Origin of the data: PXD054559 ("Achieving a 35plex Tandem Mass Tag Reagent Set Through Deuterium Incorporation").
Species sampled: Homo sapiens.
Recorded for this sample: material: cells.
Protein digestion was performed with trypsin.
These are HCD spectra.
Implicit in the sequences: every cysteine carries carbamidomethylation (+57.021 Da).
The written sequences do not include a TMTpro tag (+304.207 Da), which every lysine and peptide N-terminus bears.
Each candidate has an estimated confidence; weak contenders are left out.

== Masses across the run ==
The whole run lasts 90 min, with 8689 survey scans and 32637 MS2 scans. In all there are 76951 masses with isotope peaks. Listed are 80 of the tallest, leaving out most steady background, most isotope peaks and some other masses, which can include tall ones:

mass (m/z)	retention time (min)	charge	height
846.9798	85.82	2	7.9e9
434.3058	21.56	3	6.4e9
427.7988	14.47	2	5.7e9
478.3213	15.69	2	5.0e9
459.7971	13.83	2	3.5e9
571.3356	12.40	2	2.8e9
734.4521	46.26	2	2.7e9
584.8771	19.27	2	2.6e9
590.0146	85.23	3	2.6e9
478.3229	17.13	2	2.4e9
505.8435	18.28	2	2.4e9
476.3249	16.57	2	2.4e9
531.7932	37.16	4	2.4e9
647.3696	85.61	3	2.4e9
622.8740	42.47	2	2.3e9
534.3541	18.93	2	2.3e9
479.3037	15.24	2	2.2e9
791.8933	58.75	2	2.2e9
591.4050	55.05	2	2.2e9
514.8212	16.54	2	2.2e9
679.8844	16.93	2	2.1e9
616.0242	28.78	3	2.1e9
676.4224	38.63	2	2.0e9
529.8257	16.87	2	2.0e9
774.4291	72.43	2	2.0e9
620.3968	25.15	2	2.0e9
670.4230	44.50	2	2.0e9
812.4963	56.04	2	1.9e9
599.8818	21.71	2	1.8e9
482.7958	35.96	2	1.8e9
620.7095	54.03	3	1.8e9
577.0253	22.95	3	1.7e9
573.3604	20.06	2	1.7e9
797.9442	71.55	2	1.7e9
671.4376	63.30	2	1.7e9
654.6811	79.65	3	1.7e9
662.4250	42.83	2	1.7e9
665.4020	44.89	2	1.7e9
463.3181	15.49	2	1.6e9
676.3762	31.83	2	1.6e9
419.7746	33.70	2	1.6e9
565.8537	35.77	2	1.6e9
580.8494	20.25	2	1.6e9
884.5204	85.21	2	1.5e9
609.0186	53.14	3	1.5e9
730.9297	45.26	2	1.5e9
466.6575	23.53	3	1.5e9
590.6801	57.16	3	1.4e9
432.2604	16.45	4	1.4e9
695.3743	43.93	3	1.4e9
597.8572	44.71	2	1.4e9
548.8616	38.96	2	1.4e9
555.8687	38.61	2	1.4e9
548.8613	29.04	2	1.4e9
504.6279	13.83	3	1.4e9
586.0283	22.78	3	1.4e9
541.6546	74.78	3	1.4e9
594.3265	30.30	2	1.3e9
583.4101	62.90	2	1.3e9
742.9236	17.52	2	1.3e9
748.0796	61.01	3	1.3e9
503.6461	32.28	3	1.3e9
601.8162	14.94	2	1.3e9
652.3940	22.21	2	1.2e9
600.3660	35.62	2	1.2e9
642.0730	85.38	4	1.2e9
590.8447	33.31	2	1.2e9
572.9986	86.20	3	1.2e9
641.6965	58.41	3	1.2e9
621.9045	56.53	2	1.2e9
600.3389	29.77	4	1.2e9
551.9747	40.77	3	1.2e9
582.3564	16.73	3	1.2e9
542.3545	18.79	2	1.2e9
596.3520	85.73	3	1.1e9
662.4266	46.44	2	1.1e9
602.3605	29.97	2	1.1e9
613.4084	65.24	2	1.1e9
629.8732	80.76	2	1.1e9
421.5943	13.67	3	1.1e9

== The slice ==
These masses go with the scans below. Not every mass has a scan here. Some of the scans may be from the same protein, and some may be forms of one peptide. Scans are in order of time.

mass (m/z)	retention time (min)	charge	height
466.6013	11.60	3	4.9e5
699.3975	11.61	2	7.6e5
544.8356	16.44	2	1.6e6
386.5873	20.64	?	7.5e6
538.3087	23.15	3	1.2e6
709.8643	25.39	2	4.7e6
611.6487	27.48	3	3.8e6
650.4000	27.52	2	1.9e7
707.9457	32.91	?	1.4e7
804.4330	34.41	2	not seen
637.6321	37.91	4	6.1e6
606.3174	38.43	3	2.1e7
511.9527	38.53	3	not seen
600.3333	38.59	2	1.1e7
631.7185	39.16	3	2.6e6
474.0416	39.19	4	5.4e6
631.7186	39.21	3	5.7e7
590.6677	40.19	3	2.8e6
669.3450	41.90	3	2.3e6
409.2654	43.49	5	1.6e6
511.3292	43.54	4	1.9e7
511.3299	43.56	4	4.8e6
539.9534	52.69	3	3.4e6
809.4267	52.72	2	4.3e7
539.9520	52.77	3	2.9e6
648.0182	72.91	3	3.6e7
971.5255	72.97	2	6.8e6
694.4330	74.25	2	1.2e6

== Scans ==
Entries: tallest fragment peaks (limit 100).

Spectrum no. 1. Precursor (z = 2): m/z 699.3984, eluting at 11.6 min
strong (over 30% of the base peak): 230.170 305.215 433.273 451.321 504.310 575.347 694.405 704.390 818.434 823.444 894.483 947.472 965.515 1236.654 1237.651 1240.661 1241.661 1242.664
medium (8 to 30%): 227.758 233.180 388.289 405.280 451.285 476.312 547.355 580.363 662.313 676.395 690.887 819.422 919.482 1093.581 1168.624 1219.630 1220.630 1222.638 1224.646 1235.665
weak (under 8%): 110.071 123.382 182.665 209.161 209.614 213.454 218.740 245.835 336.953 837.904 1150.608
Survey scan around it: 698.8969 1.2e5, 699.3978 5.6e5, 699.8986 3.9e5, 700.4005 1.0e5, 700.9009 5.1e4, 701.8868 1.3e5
Peak identities: 451.321 (y1+), 580.363 (y2+), 694.405 (y3+), 823.444 (y4+), 894.483 (y5+), 965.515 (y6+), 433.273 (b1+), 504.310 (b2+), 575.347 (b3+), 704.390 (b4+), 818.434 (b5+), 947.472 (b6+), 676.395 (y3-H2O+), 405.280 (a1+), 476.312 (a2+), 547.355 (a3+), 919.482 (a6+), 690.887 (prec-NH3++), 305.215 (intact tag)
Best match: QAAENEK, 0.99
Source protein: Zinc transporter ZIP10 (SLC39A10, Q9ULF5) (or a close relative)

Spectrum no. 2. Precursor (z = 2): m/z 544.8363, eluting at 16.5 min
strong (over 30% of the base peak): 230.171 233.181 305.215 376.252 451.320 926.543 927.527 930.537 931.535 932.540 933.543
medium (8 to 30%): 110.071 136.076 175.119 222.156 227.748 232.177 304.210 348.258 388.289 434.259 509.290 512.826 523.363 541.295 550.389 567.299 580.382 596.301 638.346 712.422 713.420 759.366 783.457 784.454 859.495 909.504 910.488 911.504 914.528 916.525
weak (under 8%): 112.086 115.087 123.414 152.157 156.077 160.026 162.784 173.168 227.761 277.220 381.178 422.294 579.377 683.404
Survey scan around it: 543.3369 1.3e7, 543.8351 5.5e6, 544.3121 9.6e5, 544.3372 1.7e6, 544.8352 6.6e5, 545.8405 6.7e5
Peak identities: nothing assigned
Best match: unknown

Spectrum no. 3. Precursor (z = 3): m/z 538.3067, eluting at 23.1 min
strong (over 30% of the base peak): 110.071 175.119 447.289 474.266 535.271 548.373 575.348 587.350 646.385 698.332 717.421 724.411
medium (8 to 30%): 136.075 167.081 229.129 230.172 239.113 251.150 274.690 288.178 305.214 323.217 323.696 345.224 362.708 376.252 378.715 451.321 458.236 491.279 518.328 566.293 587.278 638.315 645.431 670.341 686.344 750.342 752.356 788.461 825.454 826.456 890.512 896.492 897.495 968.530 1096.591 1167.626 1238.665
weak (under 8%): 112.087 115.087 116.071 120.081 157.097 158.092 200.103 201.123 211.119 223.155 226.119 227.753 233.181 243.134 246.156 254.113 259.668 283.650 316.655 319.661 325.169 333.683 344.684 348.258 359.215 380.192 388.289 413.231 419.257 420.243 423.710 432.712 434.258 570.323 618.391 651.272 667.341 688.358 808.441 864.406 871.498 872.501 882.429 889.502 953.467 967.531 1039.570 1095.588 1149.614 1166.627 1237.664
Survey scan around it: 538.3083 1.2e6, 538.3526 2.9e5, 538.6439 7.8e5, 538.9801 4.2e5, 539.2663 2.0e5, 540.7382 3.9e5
Peak identities: 175.119 (y1+), 246.156 (y2+), 345.224 (y3+), 474.266 (y4+), 587.350 (y5+), 724.411 (y6+), 362.708 (y6++), 825.454 (y7+), 413.231 (y7++), 896.492 (y8+), 967.531 (y9+), 1095.588 (y11+), 1166.627 (y12+), 1237.664 (y13+), 376.252 (b1+), 447.289 (b2+), 518.328 (b3+), 575.348 (b4+), 646.385 (b5+), 717.421 (b6+), 788.461 (b7+), 889.502 (b8+), 570.323 (b10++), 158.092 (y1-NH3+), 229.129 (y2-NH3+), 808.441 (y7-NH3+), 1149.614 (y12-NH3+), 871.498 (b8-H2O+), 348.258 (a1+), 618.391 (a5+), 200.103 (int. AAG), 211.119 (int. TH-CO), 223.155 (int. HL-CO), 239.113 (int. TH), 243.134 (int. LE), 251.150 (int. HL), 380.192 (int. HLE), 110.071 (Imm-H), 112.087 (Imm-R-NH3), 305.214 (intact tag), 872.501 (b8-H2O+ M+1)
Best match: AAAGAAATHLEVAR, 0.99
Source protein: GPI-anchor transamidase component PIGS (PIGS, Q96S52)

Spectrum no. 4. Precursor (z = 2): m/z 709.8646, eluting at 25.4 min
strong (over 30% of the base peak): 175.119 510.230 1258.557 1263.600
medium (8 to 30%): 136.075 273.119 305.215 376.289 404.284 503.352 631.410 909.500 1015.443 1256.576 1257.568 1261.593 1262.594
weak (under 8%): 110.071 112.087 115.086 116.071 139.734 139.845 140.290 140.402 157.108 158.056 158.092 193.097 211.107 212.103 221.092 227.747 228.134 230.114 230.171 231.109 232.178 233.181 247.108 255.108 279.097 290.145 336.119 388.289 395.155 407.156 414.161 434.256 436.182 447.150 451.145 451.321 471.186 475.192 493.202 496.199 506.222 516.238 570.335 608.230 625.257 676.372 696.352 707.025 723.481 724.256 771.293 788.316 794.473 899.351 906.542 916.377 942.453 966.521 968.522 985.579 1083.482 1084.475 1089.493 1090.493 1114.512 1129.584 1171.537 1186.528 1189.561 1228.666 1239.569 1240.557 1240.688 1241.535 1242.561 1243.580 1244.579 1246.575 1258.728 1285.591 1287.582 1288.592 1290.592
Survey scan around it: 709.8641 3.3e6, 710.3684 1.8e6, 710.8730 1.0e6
Peak identities: 175.119 (y1+), 290.145 (y2+), 510.230 (y4+), 625.257 (y5+), 788.316 (y6+), 916.377 (y7+), 1015.443 (y8+), 404.284 (b1+), 503.352 (b2+), 631.410 (b3+), 794.473 (b4+), 909.500 (b5+), 966.521 (b6+), 1129.584 (b7+), 157.108 (y1-H2O+), 158.092 (y1-NH3+), 273.119 (y2-NH3+), 436.182 (y3-NH3+), 493.202 (y4-NH3+), 247.108 (y4-NH3++), 608.230 (y5-NH3+), 771.293 (y6-NH3+), 899.351 (y7-NH3+), 376.289 (a1+), 193.097 (int. GY-CO), 221.092 (int. GY), 228.134 (int. VQ), 279.097 (int. YD), 336.119 (int. YDG), 407.156 (int. QYD), 451.145 (int. DGYD), 506.222 (int. VQYD), 112.087 (Imm-R-NH3), 136.075 (Imm-Y), 305.215 (intact tag)
Best match: VVQYDGYDR, 0.99
Source protein: D-glucuronyl C5-epimerase (GLCE, O94923)

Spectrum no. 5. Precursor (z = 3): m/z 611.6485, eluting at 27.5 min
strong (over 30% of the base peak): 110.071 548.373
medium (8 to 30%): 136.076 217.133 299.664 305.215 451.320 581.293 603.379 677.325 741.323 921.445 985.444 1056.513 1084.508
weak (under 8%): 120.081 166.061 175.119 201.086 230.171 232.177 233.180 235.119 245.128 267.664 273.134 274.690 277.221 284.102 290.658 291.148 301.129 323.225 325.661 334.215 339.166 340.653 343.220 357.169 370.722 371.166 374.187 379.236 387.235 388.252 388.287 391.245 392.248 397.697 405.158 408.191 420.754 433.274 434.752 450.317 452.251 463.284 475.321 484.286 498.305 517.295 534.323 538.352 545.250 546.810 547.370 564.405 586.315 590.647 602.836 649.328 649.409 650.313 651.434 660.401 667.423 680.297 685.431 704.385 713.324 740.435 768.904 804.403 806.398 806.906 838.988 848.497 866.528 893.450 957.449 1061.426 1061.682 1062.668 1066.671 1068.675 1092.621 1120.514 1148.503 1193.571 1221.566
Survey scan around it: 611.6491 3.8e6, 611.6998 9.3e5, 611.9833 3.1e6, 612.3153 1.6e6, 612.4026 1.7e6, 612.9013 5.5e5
Peak identities: 451.320 (y1+), 548.373 (y2+), 274.690 (y2++), 685.431 (y3+), 343.220 (y3++), 848.497 (y4+), 1092.621 (y6+), 546.810 (y6++), 452.251 (b1+), 581.293 (b2+), 741.323 (b3+), 985.444 (b5+), 1148.503 (b6+), 667.423 (y3-H2O+), 517.295 (b2-CH4SO+), 677.325 (b3-CH4SO+), 921.445 (b5-CH4SO+), 1084.508 (b6-CH4SO+), 1221.566 (b7-CH4SO+), 713.324 (a3+), 957.449 (a5+), 1120.514 (a6+), 217.133 (int. PF-CO), 235.119 (int. HP), 245.128 (int. PF), 273.134 (int. YH-CO), 301.129 (int. YH), 405.158 (int. CPF), 408.191 (int. PFY), 545.250 (int. PFYH), 110.071 (Imm-H), 120.081 (Imm-F), 136.076 (Imm-Y), 305.215 (intact tag)
Best match: M(+15.99)ECPFYHPK, 0.99
Source protein: Zinc finger CCCH domain-containing protein 14 (ZC3H14, Q6PJT7)

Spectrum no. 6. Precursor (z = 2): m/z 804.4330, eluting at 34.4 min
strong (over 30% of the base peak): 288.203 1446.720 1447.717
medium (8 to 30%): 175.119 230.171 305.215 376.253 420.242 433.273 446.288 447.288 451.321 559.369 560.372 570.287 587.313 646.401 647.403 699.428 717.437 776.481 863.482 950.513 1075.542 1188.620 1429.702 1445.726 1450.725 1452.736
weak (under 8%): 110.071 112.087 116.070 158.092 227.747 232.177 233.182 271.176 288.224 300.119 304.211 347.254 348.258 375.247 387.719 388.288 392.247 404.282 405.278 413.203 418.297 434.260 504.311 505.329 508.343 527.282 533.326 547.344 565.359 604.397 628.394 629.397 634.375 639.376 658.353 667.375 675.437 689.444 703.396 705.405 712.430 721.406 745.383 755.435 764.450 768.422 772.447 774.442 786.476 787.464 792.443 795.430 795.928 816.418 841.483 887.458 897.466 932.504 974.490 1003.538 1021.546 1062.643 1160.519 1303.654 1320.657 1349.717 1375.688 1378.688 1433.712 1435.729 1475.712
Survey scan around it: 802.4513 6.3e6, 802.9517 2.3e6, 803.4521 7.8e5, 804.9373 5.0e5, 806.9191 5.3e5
Peak identities: 175.119 (y1+), 288.203 (y2+), 587.313 (y5+), 658.353 (y6+), 745.383 (y7+), 816.418 (y8+), 887.458 (y9+), 974.490 (y10+), 1075.542 (y11+), 1188.620 (y12+), 420.242 (b1+), 533.326 (b2+), 634.375 (b3+), 721.406 (b4+), 792.443 (b5+), 863.482 (b6+), 950.513 (b7+), 1021.546 (b8+), 1320.657 (b11+), 158.092 (y1-NH3+), 271.176 (y2-NH3+), 570.287 (y5-NH3+), 703.396 (b4-H2O+), 932.504 (b7-H2O+), 1003.538 (b8-H2O+), 392.247 (a1+), 505.329 (a2+), 764.450 (a5+), 795.430 (prec-H2O++), 300.119 (int. PSD), 413.203 (int. PSDL), 112.087 (Imm-R-NH3), 305.215 (intact tag), 795.928 (prec-H2O++ M+1)
Best match: DLTSAASAPSDLR, 0.99
Source protein: Cartilage intermediate layer protein 2 (CILP2, Q8IUL8)

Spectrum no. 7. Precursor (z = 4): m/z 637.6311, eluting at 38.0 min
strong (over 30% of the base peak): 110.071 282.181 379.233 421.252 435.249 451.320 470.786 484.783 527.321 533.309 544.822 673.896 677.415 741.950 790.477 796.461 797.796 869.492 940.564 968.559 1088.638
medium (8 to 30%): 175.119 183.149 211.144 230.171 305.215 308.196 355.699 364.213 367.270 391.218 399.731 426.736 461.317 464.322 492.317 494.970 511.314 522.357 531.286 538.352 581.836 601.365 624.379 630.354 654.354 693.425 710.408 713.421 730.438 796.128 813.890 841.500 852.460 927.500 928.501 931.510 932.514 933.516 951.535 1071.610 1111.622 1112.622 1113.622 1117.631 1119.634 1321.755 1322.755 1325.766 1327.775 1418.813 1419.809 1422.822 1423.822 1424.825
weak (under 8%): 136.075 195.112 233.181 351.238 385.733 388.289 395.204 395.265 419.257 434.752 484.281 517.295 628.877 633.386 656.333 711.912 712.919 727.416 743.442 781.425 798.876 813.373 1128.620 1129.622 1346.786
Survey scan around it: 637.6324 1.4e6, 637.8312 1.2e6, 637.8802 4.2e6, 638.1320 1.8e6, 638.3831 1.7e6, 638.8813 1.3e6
Peak identities: 451.320 (y1+), 677.415 (y3+), 1088.638 (y7+), 544.822 (y7++), 601.365 (y8++), 693.425 (y10++), 741.950 (y11++), 494.970 (y11+++), 790.477 (y12++), 527.321 (y12+++), 461.317 (b1+), 727.416 (b3+), 364.213 (b3++), 399.731 (b4++), 869.492 (b5+), 435.249 (b5++), 968.559 (b6+), 484.783 (b6++), 533.309 (b7++), 581.836 (b8++), 1346.786 (b10+), 673.896 (b10++), 730.438 (b11++), 1071.610 (y7-NH3+), 355.699 (b3-NH3++), 781.425 (b4-NH3+), 391.218 (b4-NH3++), 852.460 (b5-NH3+), 426.736 (b5-NH3++), 951.535 (b6-NH3+), 841.500 (a5+), 940.564 (a6+), 183.149 (int. PL-CO), 195.112 (int. PP), 211.144 (int. PL), 282.181 (int. PLA), 308.196 (int. PPL), 379.233 (int. PPLA), 395.265 (int. PLAI), 492.317 (int. PPLAI), 110.071 (Imm-H), 305.215 (intact tag)
Best match: RHEAAVPPLAIPSARPEK, 0.99
Source protein: Zinc finger CCCH domain-containing protein 14 (ZC3H14, Q6PJT7)

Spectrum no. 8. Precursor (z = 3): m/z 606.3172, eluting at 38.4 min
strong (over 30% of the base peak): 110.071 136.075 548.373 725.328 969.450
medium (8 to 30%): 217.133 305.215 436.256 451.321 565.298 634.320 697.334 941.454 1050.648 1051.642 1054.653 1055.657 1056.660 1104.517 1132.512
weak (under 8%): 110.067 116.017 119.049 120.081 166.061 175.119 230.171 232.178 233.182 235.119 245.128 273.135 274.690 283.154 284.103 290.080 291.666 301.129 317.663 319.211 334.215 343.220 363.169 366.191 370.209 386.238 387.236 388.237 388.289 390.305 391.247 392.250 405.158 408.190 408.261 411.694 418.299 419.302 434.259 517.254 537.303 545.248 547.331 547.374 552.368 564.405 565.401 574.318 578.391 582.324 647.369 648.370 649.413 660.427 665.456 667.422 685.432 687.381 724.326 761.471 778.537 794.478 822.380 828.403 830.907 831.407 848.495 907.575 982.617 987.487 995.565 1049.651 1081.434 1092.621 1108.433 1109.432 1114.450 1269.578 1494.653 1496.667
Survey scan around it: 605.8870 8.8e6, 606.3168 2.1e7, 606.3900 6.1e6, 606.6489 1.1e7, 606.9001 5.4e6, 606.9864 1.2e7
Compared with scan 5, the neutral mass is about 15.99 Da lighter. Recurring here: scan 5's y1+, y2+, y2++, y3+, y3++, y4+ and y6+. Moved by the same mass: that scan's b1+ to 436.256, b2+ to 565.298, b3+ to 725.328, b5+ to 969.450, b6+ to 1132.512.
Peak identities: 451.321 (y1+), 548.373 (y2+), 274.690 (y2++), 685.432 (y3+), 343.220 (y3++), 848.495 (y4+), 995.565 (y5+), 1092.621 (y6+), 436.256 (b1+), 565.298 (b2+), 725.328 (b3+), 822.380 (b4+), 969.450 (b5+), 1132.512 (b6+), 1269.578 (b7+), 667.422 (y3-H2O+), 408.261 (a1+), 537.303 (a2+), 697.334 (a3+), 941.454 (a5+), 1104.517 (a6+), 217.133 (int. PF-CO), 235.119 (int. HP), 245.128 (int. PF), 273.135 (int. YH-CO), 290.080 (int. EC), 301.129 (int. YH), 405.158 (int. CPF), 408.190 (int. PFY), 545.248 (int. PFYH), 110.071 (Imm-H), 120.081 (Imm-F), 136.075 (Imm-Y), 305.215 (intact tag)
Best match: MECPFYHPK, 0.99
Source protein: Zinc finger CCCH domain-containing protein 14 (ZC3H14, Q6PJT7)

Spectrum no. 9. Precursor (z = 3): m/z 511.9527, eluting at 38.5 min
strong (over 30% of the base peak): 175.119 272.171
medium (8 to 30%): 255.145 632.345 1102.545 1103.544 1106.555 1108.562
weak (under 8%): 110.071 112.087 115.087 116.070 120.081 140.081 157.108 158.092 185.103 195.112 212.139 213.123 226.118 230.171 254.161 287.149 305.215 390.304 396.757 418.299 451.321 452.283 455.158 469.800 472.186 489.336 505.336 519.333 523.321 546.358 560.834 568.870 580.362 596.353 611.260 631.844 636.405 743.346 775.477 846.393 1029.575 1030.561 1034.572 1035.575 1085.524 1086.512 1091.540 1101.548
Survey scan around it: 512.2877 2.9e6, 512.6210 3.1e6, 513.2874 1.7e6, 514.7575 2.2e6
Peak identities: nothing assigned
Best match: no peptide assigned

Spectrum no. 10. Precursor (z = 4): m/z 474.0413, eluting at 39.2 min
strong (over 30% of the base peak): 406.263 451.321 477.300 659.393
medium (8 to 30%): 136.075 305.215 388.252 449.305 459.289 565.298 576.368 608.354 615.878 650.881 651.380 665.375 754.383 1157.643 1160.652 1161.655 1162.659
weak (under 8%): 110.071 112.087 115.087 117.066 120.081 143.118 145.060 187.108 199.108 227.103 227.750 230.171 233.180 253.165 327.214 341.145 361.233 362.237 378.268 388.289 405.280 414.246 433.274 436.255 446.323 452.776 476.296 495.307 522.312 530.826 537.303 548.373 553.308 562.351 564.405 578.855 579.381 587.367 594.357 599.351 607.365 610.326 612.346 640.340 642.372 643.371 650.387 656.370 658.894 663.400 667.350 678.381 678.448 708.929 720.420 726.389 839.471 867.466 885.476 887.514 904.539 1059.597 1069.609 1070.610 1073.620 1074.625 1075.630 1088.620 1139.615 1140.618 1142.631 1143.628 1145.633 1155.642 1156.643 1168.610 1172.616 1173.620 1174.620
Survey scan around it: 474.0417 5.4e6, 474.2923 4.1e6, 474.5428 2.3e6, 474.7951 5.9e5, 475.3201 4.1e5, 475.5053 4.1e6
Peak identities: 451.321 (y1+), 564.405 (y2+), 678.448 (y3+), 904.539 (y5+), 452.776 (y5++), 530.826 (y6++), 587.367 (y7++), 615.878 (y8++), 659.393 (y9++), 708.929 (y10++), 406.263 (b1+), 477.300 (b2+), 576.368 (b3+), 663.400 (b4+), 720.420 (b5+), 495.307 (b7++), 608.354 (b9++), 665.375 (b10++), 887.514 (y5-NH3+), 522.312 (y6-NH3++), 578.855 (y7-NH3++), 607.365 (y8-NH3++), 650.387 (y9-H2O++), 650.881 (y9-NH3++), 459.289 (b2-H2O+), 599.351 (b9-H2O++), 656.370 (b10-H2O++), 378.268 (a1+), 449.305 (a2+), 548.373 (a3+), 117.066 (int. SG-CO), 145.060 (int. SG), 187.108 (int. VS), 199.108 (int. PE-CO), 227.103 (int. PE), 327.214 (int. GIR), 341.145 (int. PEN), 414.246 (int. SGIR), 112.087 (Imm-R-NH3), 305.215 (intact tag), 651.380 (y9-NH3++ M+1)
Best match: TAVSGIRPENLK, 0.99
Source protein: RNA exonuclease 4 (REXO4, Q9GZR2)

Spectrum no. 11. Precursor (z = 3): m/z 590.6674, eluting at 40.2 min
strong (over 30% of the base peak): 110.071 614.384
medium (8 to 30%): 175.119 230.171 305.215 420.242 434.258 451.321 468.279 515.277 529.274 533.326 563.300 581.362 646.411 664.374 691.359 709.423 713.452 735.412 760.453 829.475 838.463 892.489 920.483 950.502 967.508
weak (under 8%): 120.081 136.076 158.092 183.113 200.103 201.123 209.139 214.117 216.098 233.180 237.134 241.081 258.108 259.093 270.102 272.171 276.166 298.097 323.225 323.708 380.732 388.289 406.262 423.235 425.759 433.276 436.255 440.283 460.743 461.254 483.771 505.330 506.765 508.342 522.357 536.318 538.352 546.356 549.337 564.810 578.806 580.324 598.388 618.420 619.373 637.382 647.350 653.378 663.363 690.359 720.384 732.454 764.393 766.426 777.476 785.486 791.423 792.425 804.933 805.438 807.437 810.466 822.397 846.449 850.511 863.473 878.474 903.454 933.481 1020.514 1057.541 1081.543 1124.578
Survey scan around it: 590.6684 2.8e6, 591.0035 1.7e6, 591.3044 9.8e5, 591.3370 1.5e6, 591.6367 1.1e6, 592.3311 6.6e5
Peak identities: 451.321 (y1+), 614.384 (y2+), 713.452 (y3+), 850.511 (y4+), 425.759 (y4++), 1124.578 (y6+), 420.242 (b1+), 533.326 (b2+), 646.411 (b3+), 760.453 (b4+), 920.483 (b5+), 1057.541 (b6+), 529.274 (b6++), 578.806 (b7++), 903.454 (b5-NH3+), 505.330 (a2+), 618.420 (a3+), 732.454 (a4+), 892.489 (a5+), 209.139 (int. HV-CO), 237.134 (int. HV), 270.102 (int. CH-CO), 298.097 (int. CH), 110.071 (Imm-H), 136.076 (Imm-Y), 305.215 (intact tag)
Best match: DLINCHVYK, 0.99
Source protein: Cullin-7 (CUL7, Q14999)

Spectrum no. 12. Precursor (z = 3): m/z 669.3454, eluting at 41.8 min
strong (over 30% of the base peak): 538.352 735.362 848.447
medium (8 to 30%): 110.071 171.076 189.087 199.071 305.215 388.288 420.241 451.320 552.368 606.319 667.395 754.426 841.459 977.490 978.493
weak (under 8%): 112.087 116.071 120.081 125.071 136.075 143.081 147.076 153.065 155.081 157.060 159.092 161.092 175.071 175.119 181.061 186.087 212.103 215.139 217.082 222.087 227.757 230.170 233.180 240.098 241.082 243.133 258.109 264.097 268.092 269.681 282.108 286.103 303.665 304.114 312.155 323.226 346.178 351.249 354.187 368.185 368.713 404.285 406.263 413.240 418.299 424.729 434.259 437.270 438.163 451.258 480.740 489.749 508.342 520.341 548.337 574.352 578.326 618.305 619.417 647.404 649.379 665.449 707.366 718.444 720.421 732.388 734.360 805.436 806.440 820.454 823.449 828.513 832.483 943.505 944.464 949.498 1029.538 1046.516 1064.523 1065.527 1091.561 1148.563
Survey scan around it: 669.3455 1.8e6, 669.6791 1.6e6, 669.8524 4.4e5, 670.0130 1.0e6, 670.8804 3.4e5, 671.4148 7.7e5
Peak identities: 451.320 (y1+), 538.352 (y2+), 269.681 (y2++), 667.395 (y3+), 754.426 (y4+), 841.459 (y5+), 1029.538 (y7+), 420.241 (b1+), 606.319 (b2+), 735.362 (b3+), 848.447 (b4+), 977.490 (b5+), 1064.523 (b6+), 520.341 (y2-H2O+), 649.379 (y3-H2O+), 368.713 (y4-H2O++), 823.449 (y5-H2O+), 1046.516 (b6-H2O+), 578.326 (a2+), 707.366 (a3+), 820.454 (a4+), 949.498 (a5+), 147.076 (int. SS-CO), 157.060 (int. SS-H2O), 161.092 (int. ST-CO), 171.076 (int. ST-H2O), 175.071 (int. SS), 189.087 (int. ST), 199.071 (int. ES-H2O), 215.139 (int. EI-CO), 217.082 (int. ES), 243.133 (int. EI), 286.103 (int. SSE-H2O), 304.114 (int. SSE), 159.092 (Imm-W), 305.215 (intact tag)
Best match: DWEIESTSSESK, 0.99
Source protein: Ubiquitin carboxyl-terminal hydrolase 54 (USP54, Q70EL1)

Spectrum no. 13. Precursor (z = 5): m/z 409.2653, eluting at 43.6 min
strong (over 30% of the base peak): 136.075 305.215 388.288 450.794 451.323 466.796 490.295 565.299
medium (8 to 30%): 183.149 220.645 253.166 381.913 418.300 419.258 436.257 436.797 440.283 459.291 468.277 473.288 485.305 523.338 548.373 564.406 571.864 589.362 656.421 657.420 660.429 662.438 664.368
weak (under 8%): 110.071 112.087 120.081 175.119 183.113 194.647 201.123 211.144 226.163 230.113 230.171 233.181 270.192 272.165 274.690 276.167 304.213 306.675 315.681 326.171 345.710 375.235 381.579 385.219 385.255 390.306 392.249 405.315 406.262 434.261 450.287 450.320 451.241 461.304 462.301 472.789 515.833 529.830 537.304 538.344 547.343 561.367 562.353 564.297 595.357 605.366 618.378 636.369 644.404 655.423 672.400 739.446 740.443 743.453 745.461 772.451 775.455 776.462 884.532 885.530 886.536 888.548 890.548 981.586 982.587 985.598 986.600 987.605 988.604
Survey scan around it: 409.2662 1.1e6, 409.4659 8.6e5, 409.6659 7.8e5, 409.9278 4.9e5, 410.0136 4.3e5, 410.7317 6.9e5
Peak identities: 451.323 (y1+), 226.163 (y1++), 548.373 (y2+), 274.690 (y2++), 466.796 (y5++), 523.338 (y6++), 571.864 (y7++), 381.579 (y7+++), 468.277 (b1+), 450.794 (b2++), 547.343 (b4-NH3++), 440.283 (a1+), 326.171 (int. PLD), 385.219 (int. DLR), 595.357 (int. PLDLR), 112.087 (Imm-R-NH3), 136.075 (Imm-Y), 305.215 (intact tag), 381.913 (y7+++ M+1)
Best match: YKPLDLRPK, 0.95
Source protein: Large ribosomal subunit protein uL29 (RPL35, P42766)

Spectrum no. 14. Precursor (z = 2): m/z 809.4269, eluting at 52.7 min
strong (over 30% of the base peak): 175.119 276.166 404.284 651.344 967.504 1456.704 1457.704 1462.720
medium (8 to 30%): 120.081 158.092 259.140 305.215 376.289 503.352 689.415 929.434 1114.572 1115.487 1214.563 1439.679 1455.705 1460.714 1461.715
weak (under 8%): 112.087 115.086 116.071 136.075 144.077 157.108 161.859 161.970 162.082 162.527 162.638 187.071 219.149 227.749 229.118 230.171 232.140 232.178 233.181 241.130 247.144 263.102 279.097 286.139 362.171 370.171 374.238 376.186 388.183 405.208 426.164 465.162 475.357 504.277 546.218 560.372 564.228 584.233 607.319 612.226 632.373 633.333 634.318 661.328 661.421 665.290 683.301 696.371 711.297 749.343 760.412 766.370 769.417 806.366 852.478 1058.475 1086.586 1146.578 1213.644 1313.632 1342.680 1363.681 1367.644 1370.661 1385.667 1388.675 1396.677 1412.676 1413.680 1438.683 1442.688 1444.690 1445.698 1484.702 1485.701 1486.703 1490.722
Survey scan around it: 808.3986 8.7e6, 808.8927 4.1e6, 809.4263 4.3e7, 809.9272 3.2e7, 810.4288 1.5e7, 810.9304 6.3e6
Peak identities: 175.119 (y1+), 276.166 (y2+), 405.208 (y3+), 504.277 (y4+), 651.344 (y5+), 766.370 (y6+), 929.434 (y7+), 1058.475 (y8+), 1115.487 (y9+), 1214.563 (y10+), 404.284 (b1+), 503.352 (b2+), 560.372 (b3+), 689.415 (b4+), 852.478 (b5+), 967.504 (b6+), 1114.572 (b7+), 1213.644 (b8+), 1342.680 (b9+), 157.108 (y1-H2O+), 158.092 (y1-NH3+), 259.140 (y2-NH3+), 388.183 (y3-NH3+), 633.333 (y5-H2O+), 634.318 (y5-NH3+), 749.343 (y6-NH3+), 376.289 (a1+), 475.357 (a2+), 661.421 (a4+), 187.071 (int. GE), 219.149 (int. FV-CO), 229.118 (int. VE), 247.144 (int. FV), 263.102 (int. DF), 279.097 (int. YD), 286.139 (int. VGE), 362.171 (int. DFV), 376.186 (int. FVE), 426.164 (int. YDF), 465.162 (int. GEYD), 112.087 (Imm-R-NH3), 120.081 (Imm-F), 136.075 (Imm-Y), 305.215 (intact tag)
Best match: VVGEYDFVETR, 0.99
Source protein: Puromycin-sensitive aminopeptidase (NPEPPS, P55786) (or a close relative)

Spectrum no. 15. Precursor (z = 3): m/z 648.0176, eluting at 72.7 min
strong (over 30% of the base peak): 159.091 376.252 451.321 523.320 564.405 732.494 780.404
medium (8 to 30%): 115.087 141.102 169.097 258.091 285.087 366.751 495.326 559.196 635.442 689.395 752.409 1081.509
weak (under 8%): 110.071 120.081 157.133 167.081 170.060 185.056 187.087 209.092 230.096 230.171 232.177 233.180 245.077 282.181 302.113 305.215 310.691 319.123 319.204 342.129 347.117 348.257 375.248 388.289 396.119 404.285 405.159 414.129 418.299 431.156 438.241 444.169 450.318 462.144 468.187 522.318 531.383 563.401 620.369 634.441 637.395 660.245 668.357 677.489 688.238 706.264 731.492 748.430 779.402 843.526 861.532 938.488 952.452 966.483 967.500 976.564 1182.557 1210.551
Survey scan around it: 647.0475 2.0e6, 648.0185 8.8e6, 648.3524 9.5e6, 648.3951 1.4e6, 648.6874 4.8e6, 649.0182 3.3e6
Peak identities: 451.321 (y1+), 564.405 (y2+), 635.442 (y3+), 732.494 (y4+), 366.751 (y4++), 861.532 (y5+), 976.564 (y6+), 376.252 (b1+), 523.320 (b2+), 620.369 (b3+), 780.404 (b4+), 966.483 (b5+), 1081.509 (b6+), 1210.551 (b7+), 843.526 (y5-H2O+), 348.257 (a1+), 495.326 (a2+), 752.409 (a4+), 938.488 (a5+), 1182.557 (a7+), 141.102 (int. PA-CO), 169.097 (int. PA), 230.096 (int. PC-CO), 245.077 (int. DE), 258.091 (int. PC), 282.181 (int. PAI), 302.113 (int. WD), 319.123 (int. CW-CO), 342.129 (int. DEP), 347.117 (int. CW), 405.159 (int. FPC), 431.156 (int. WDE), 444.169 (int. PCW), 462.144 (int. CWD), 559.196 (int. PCWD), 688.238 (int. PCWDE), 120.081 (Imm-F), 159.091 (Imm-W), 305.215 (intact tag)
Best match: AFPCWDEPAIK, 0.99
Source protein: Puromycin-sensitive aminopeptidase (NPEPPS, P55786)

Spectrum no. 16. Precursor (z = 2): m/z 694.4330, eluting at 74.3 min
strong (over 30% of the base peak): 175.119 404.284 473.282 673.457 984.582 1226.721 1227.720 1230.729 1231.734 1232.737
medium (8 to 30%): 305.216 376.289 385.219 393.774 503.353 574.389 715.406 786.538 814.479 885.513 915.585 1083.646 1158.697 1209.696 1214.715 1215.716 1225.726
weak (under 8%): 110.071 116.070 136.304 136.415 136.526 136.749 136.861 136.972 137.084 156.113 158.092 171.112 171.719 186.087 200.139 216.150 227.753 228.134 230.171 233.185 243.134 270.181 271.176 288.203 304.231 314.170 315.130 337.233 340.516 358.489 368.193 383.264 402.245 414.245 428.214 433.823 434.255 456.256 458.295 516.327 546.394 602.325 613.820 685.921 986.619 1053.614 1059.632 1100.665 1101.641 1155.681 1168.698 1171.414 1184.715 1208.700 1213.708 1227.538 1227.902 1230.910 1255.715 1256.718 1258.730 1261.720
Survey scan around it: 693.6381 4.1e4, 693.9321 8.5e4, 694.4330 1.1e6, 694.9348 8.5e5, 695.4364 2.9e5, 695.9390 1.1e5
Peak identities: 175.119 (y1+), 288.203 (y2+), 402.245 (y3+), 473.282 (y4+), 602.325 (y5+), 715.406 (y6+), 814.479 (y7+), 885.513 (y8+), 984.582 (y9+), 404.284 (b1+), 503.353 (b2+), 574.389 (b3+), 673.457 (b4+), 786.538 (b5+), 915.585 (b6+), 986.619 (b7+), 1100.665 (b8+), 158.092 (y1-NH3+), 271.176 (y2-NH3+), 385.219 (y3-NH3+), 456.256 (y4-NH3+), 434.255 (y8-H2O++), 1083.646 (b8-NH3+), 376.289 (a1+), 546.394 (a3+), 685.921 (prec-NH3++), 270.181 (int. VAV), 314.170 (int. IEA), 315.130 (int. EAN), 383.264 (int. VAVI), 428.214 (int. IEAN), 305.216 (intact tag)
Best match: VVAVIEANIR, 0.99
Source protein: Armadillo repeat-containing X-linked protein 5 (ARMCX5, Q6P1M9)

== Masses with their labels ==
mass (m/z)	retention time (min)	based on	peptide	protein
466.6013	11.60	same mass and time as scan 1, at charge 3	QAAENEK	SLC39A10 (or a close relative)
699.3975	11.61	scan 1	QAAENEK	SLC39A10 (or a close relative)
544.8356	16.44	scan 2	not assigned	-
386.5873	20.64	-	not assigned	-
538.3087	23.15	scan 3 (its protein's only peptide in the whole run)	AAAGAAATHLEVAR	PIGS (rests on one peptide)
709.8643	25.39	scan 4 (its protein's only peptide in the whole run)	VVQYDGYDR	GLCE (rests on one peptide)
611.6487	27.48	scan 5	M(+15.99)ECPFYHPK	ZC3H14
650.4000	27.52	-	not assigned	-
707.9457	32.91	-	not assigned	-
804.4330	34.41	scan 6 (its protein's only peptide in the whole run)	DLTSAASAPSDLR	CILP2 (rests on one peptide)
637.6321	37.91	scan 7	RHEAAVPPLAIPSARPEK	ZC3H14
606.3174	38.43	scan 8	MECPFYHPK	ZC3H14
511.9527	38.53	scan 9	not assigned	-
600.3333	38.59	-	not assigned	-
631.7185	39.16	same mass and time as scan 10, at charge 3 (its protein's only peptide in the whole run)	TAVSGIRPENLK	REXO4 (rests on one peptide)
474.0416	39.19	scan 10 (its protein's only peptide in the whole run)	TAVSGIRPENLK	REXO4 (rests on one peptide)
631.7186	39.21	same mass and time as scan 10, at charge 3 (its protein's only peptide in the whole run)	TAVSGIRPENLK	REXO4 (rests on one peptide)
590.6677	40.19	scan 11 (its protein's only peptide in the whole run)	DLINCHVYK	CUL7 (rests on one peptide)
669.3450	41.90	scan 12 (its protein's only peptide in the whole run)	DWEIESTSSESK	USP54 (rests on one peptide)
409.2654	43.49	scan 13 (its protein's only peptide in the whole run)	YKPLDLRPK	RPL35 (rests on one peptide)
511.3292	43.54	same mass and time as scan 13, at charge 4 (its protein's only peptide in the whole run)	YKPLDLRPK	RPL35 (rests on one peptide)
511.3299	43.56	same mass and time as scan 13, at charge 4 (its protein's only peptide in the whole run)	YKPLDLRPK	RPL35 (rests on one peptide)
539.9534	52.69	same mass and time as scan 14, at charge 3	VVGEYDFVETR	NPEPPS (or a close relative)
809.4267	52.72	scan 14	VVGEYDFVETR	NPEPPS (or a close relative)
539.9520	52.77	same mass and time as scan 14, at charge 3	VVGEYDFVETR	NPEPPS (or a close relative)
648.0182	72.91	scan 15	AFPCWDEPAIK	NPEPPS
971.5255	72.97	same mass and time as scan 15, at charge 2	AFPCWDEPAIK	NPEPPS
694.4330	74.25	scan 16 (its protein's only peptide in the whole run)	VVAVIEANIR	ARMCX5 (rests on one peptide)

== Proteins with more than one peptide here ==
- Scans 5, 7 and 8: 2 peptides of Zinc finger CCCH domain-containing protein 14 (ZC3H14, Q6PJT7). These scans cover residues 109-126 and 691-699 of its 736 residues.
- Scans 14 and 15: 2 peptides of Puromycin-sensitive aminopeptidase (NPEPPS, P55786). These scans cover residues 187-197 and 249-259 of its 919 residues. 1 of the peptides could also come from a close relative.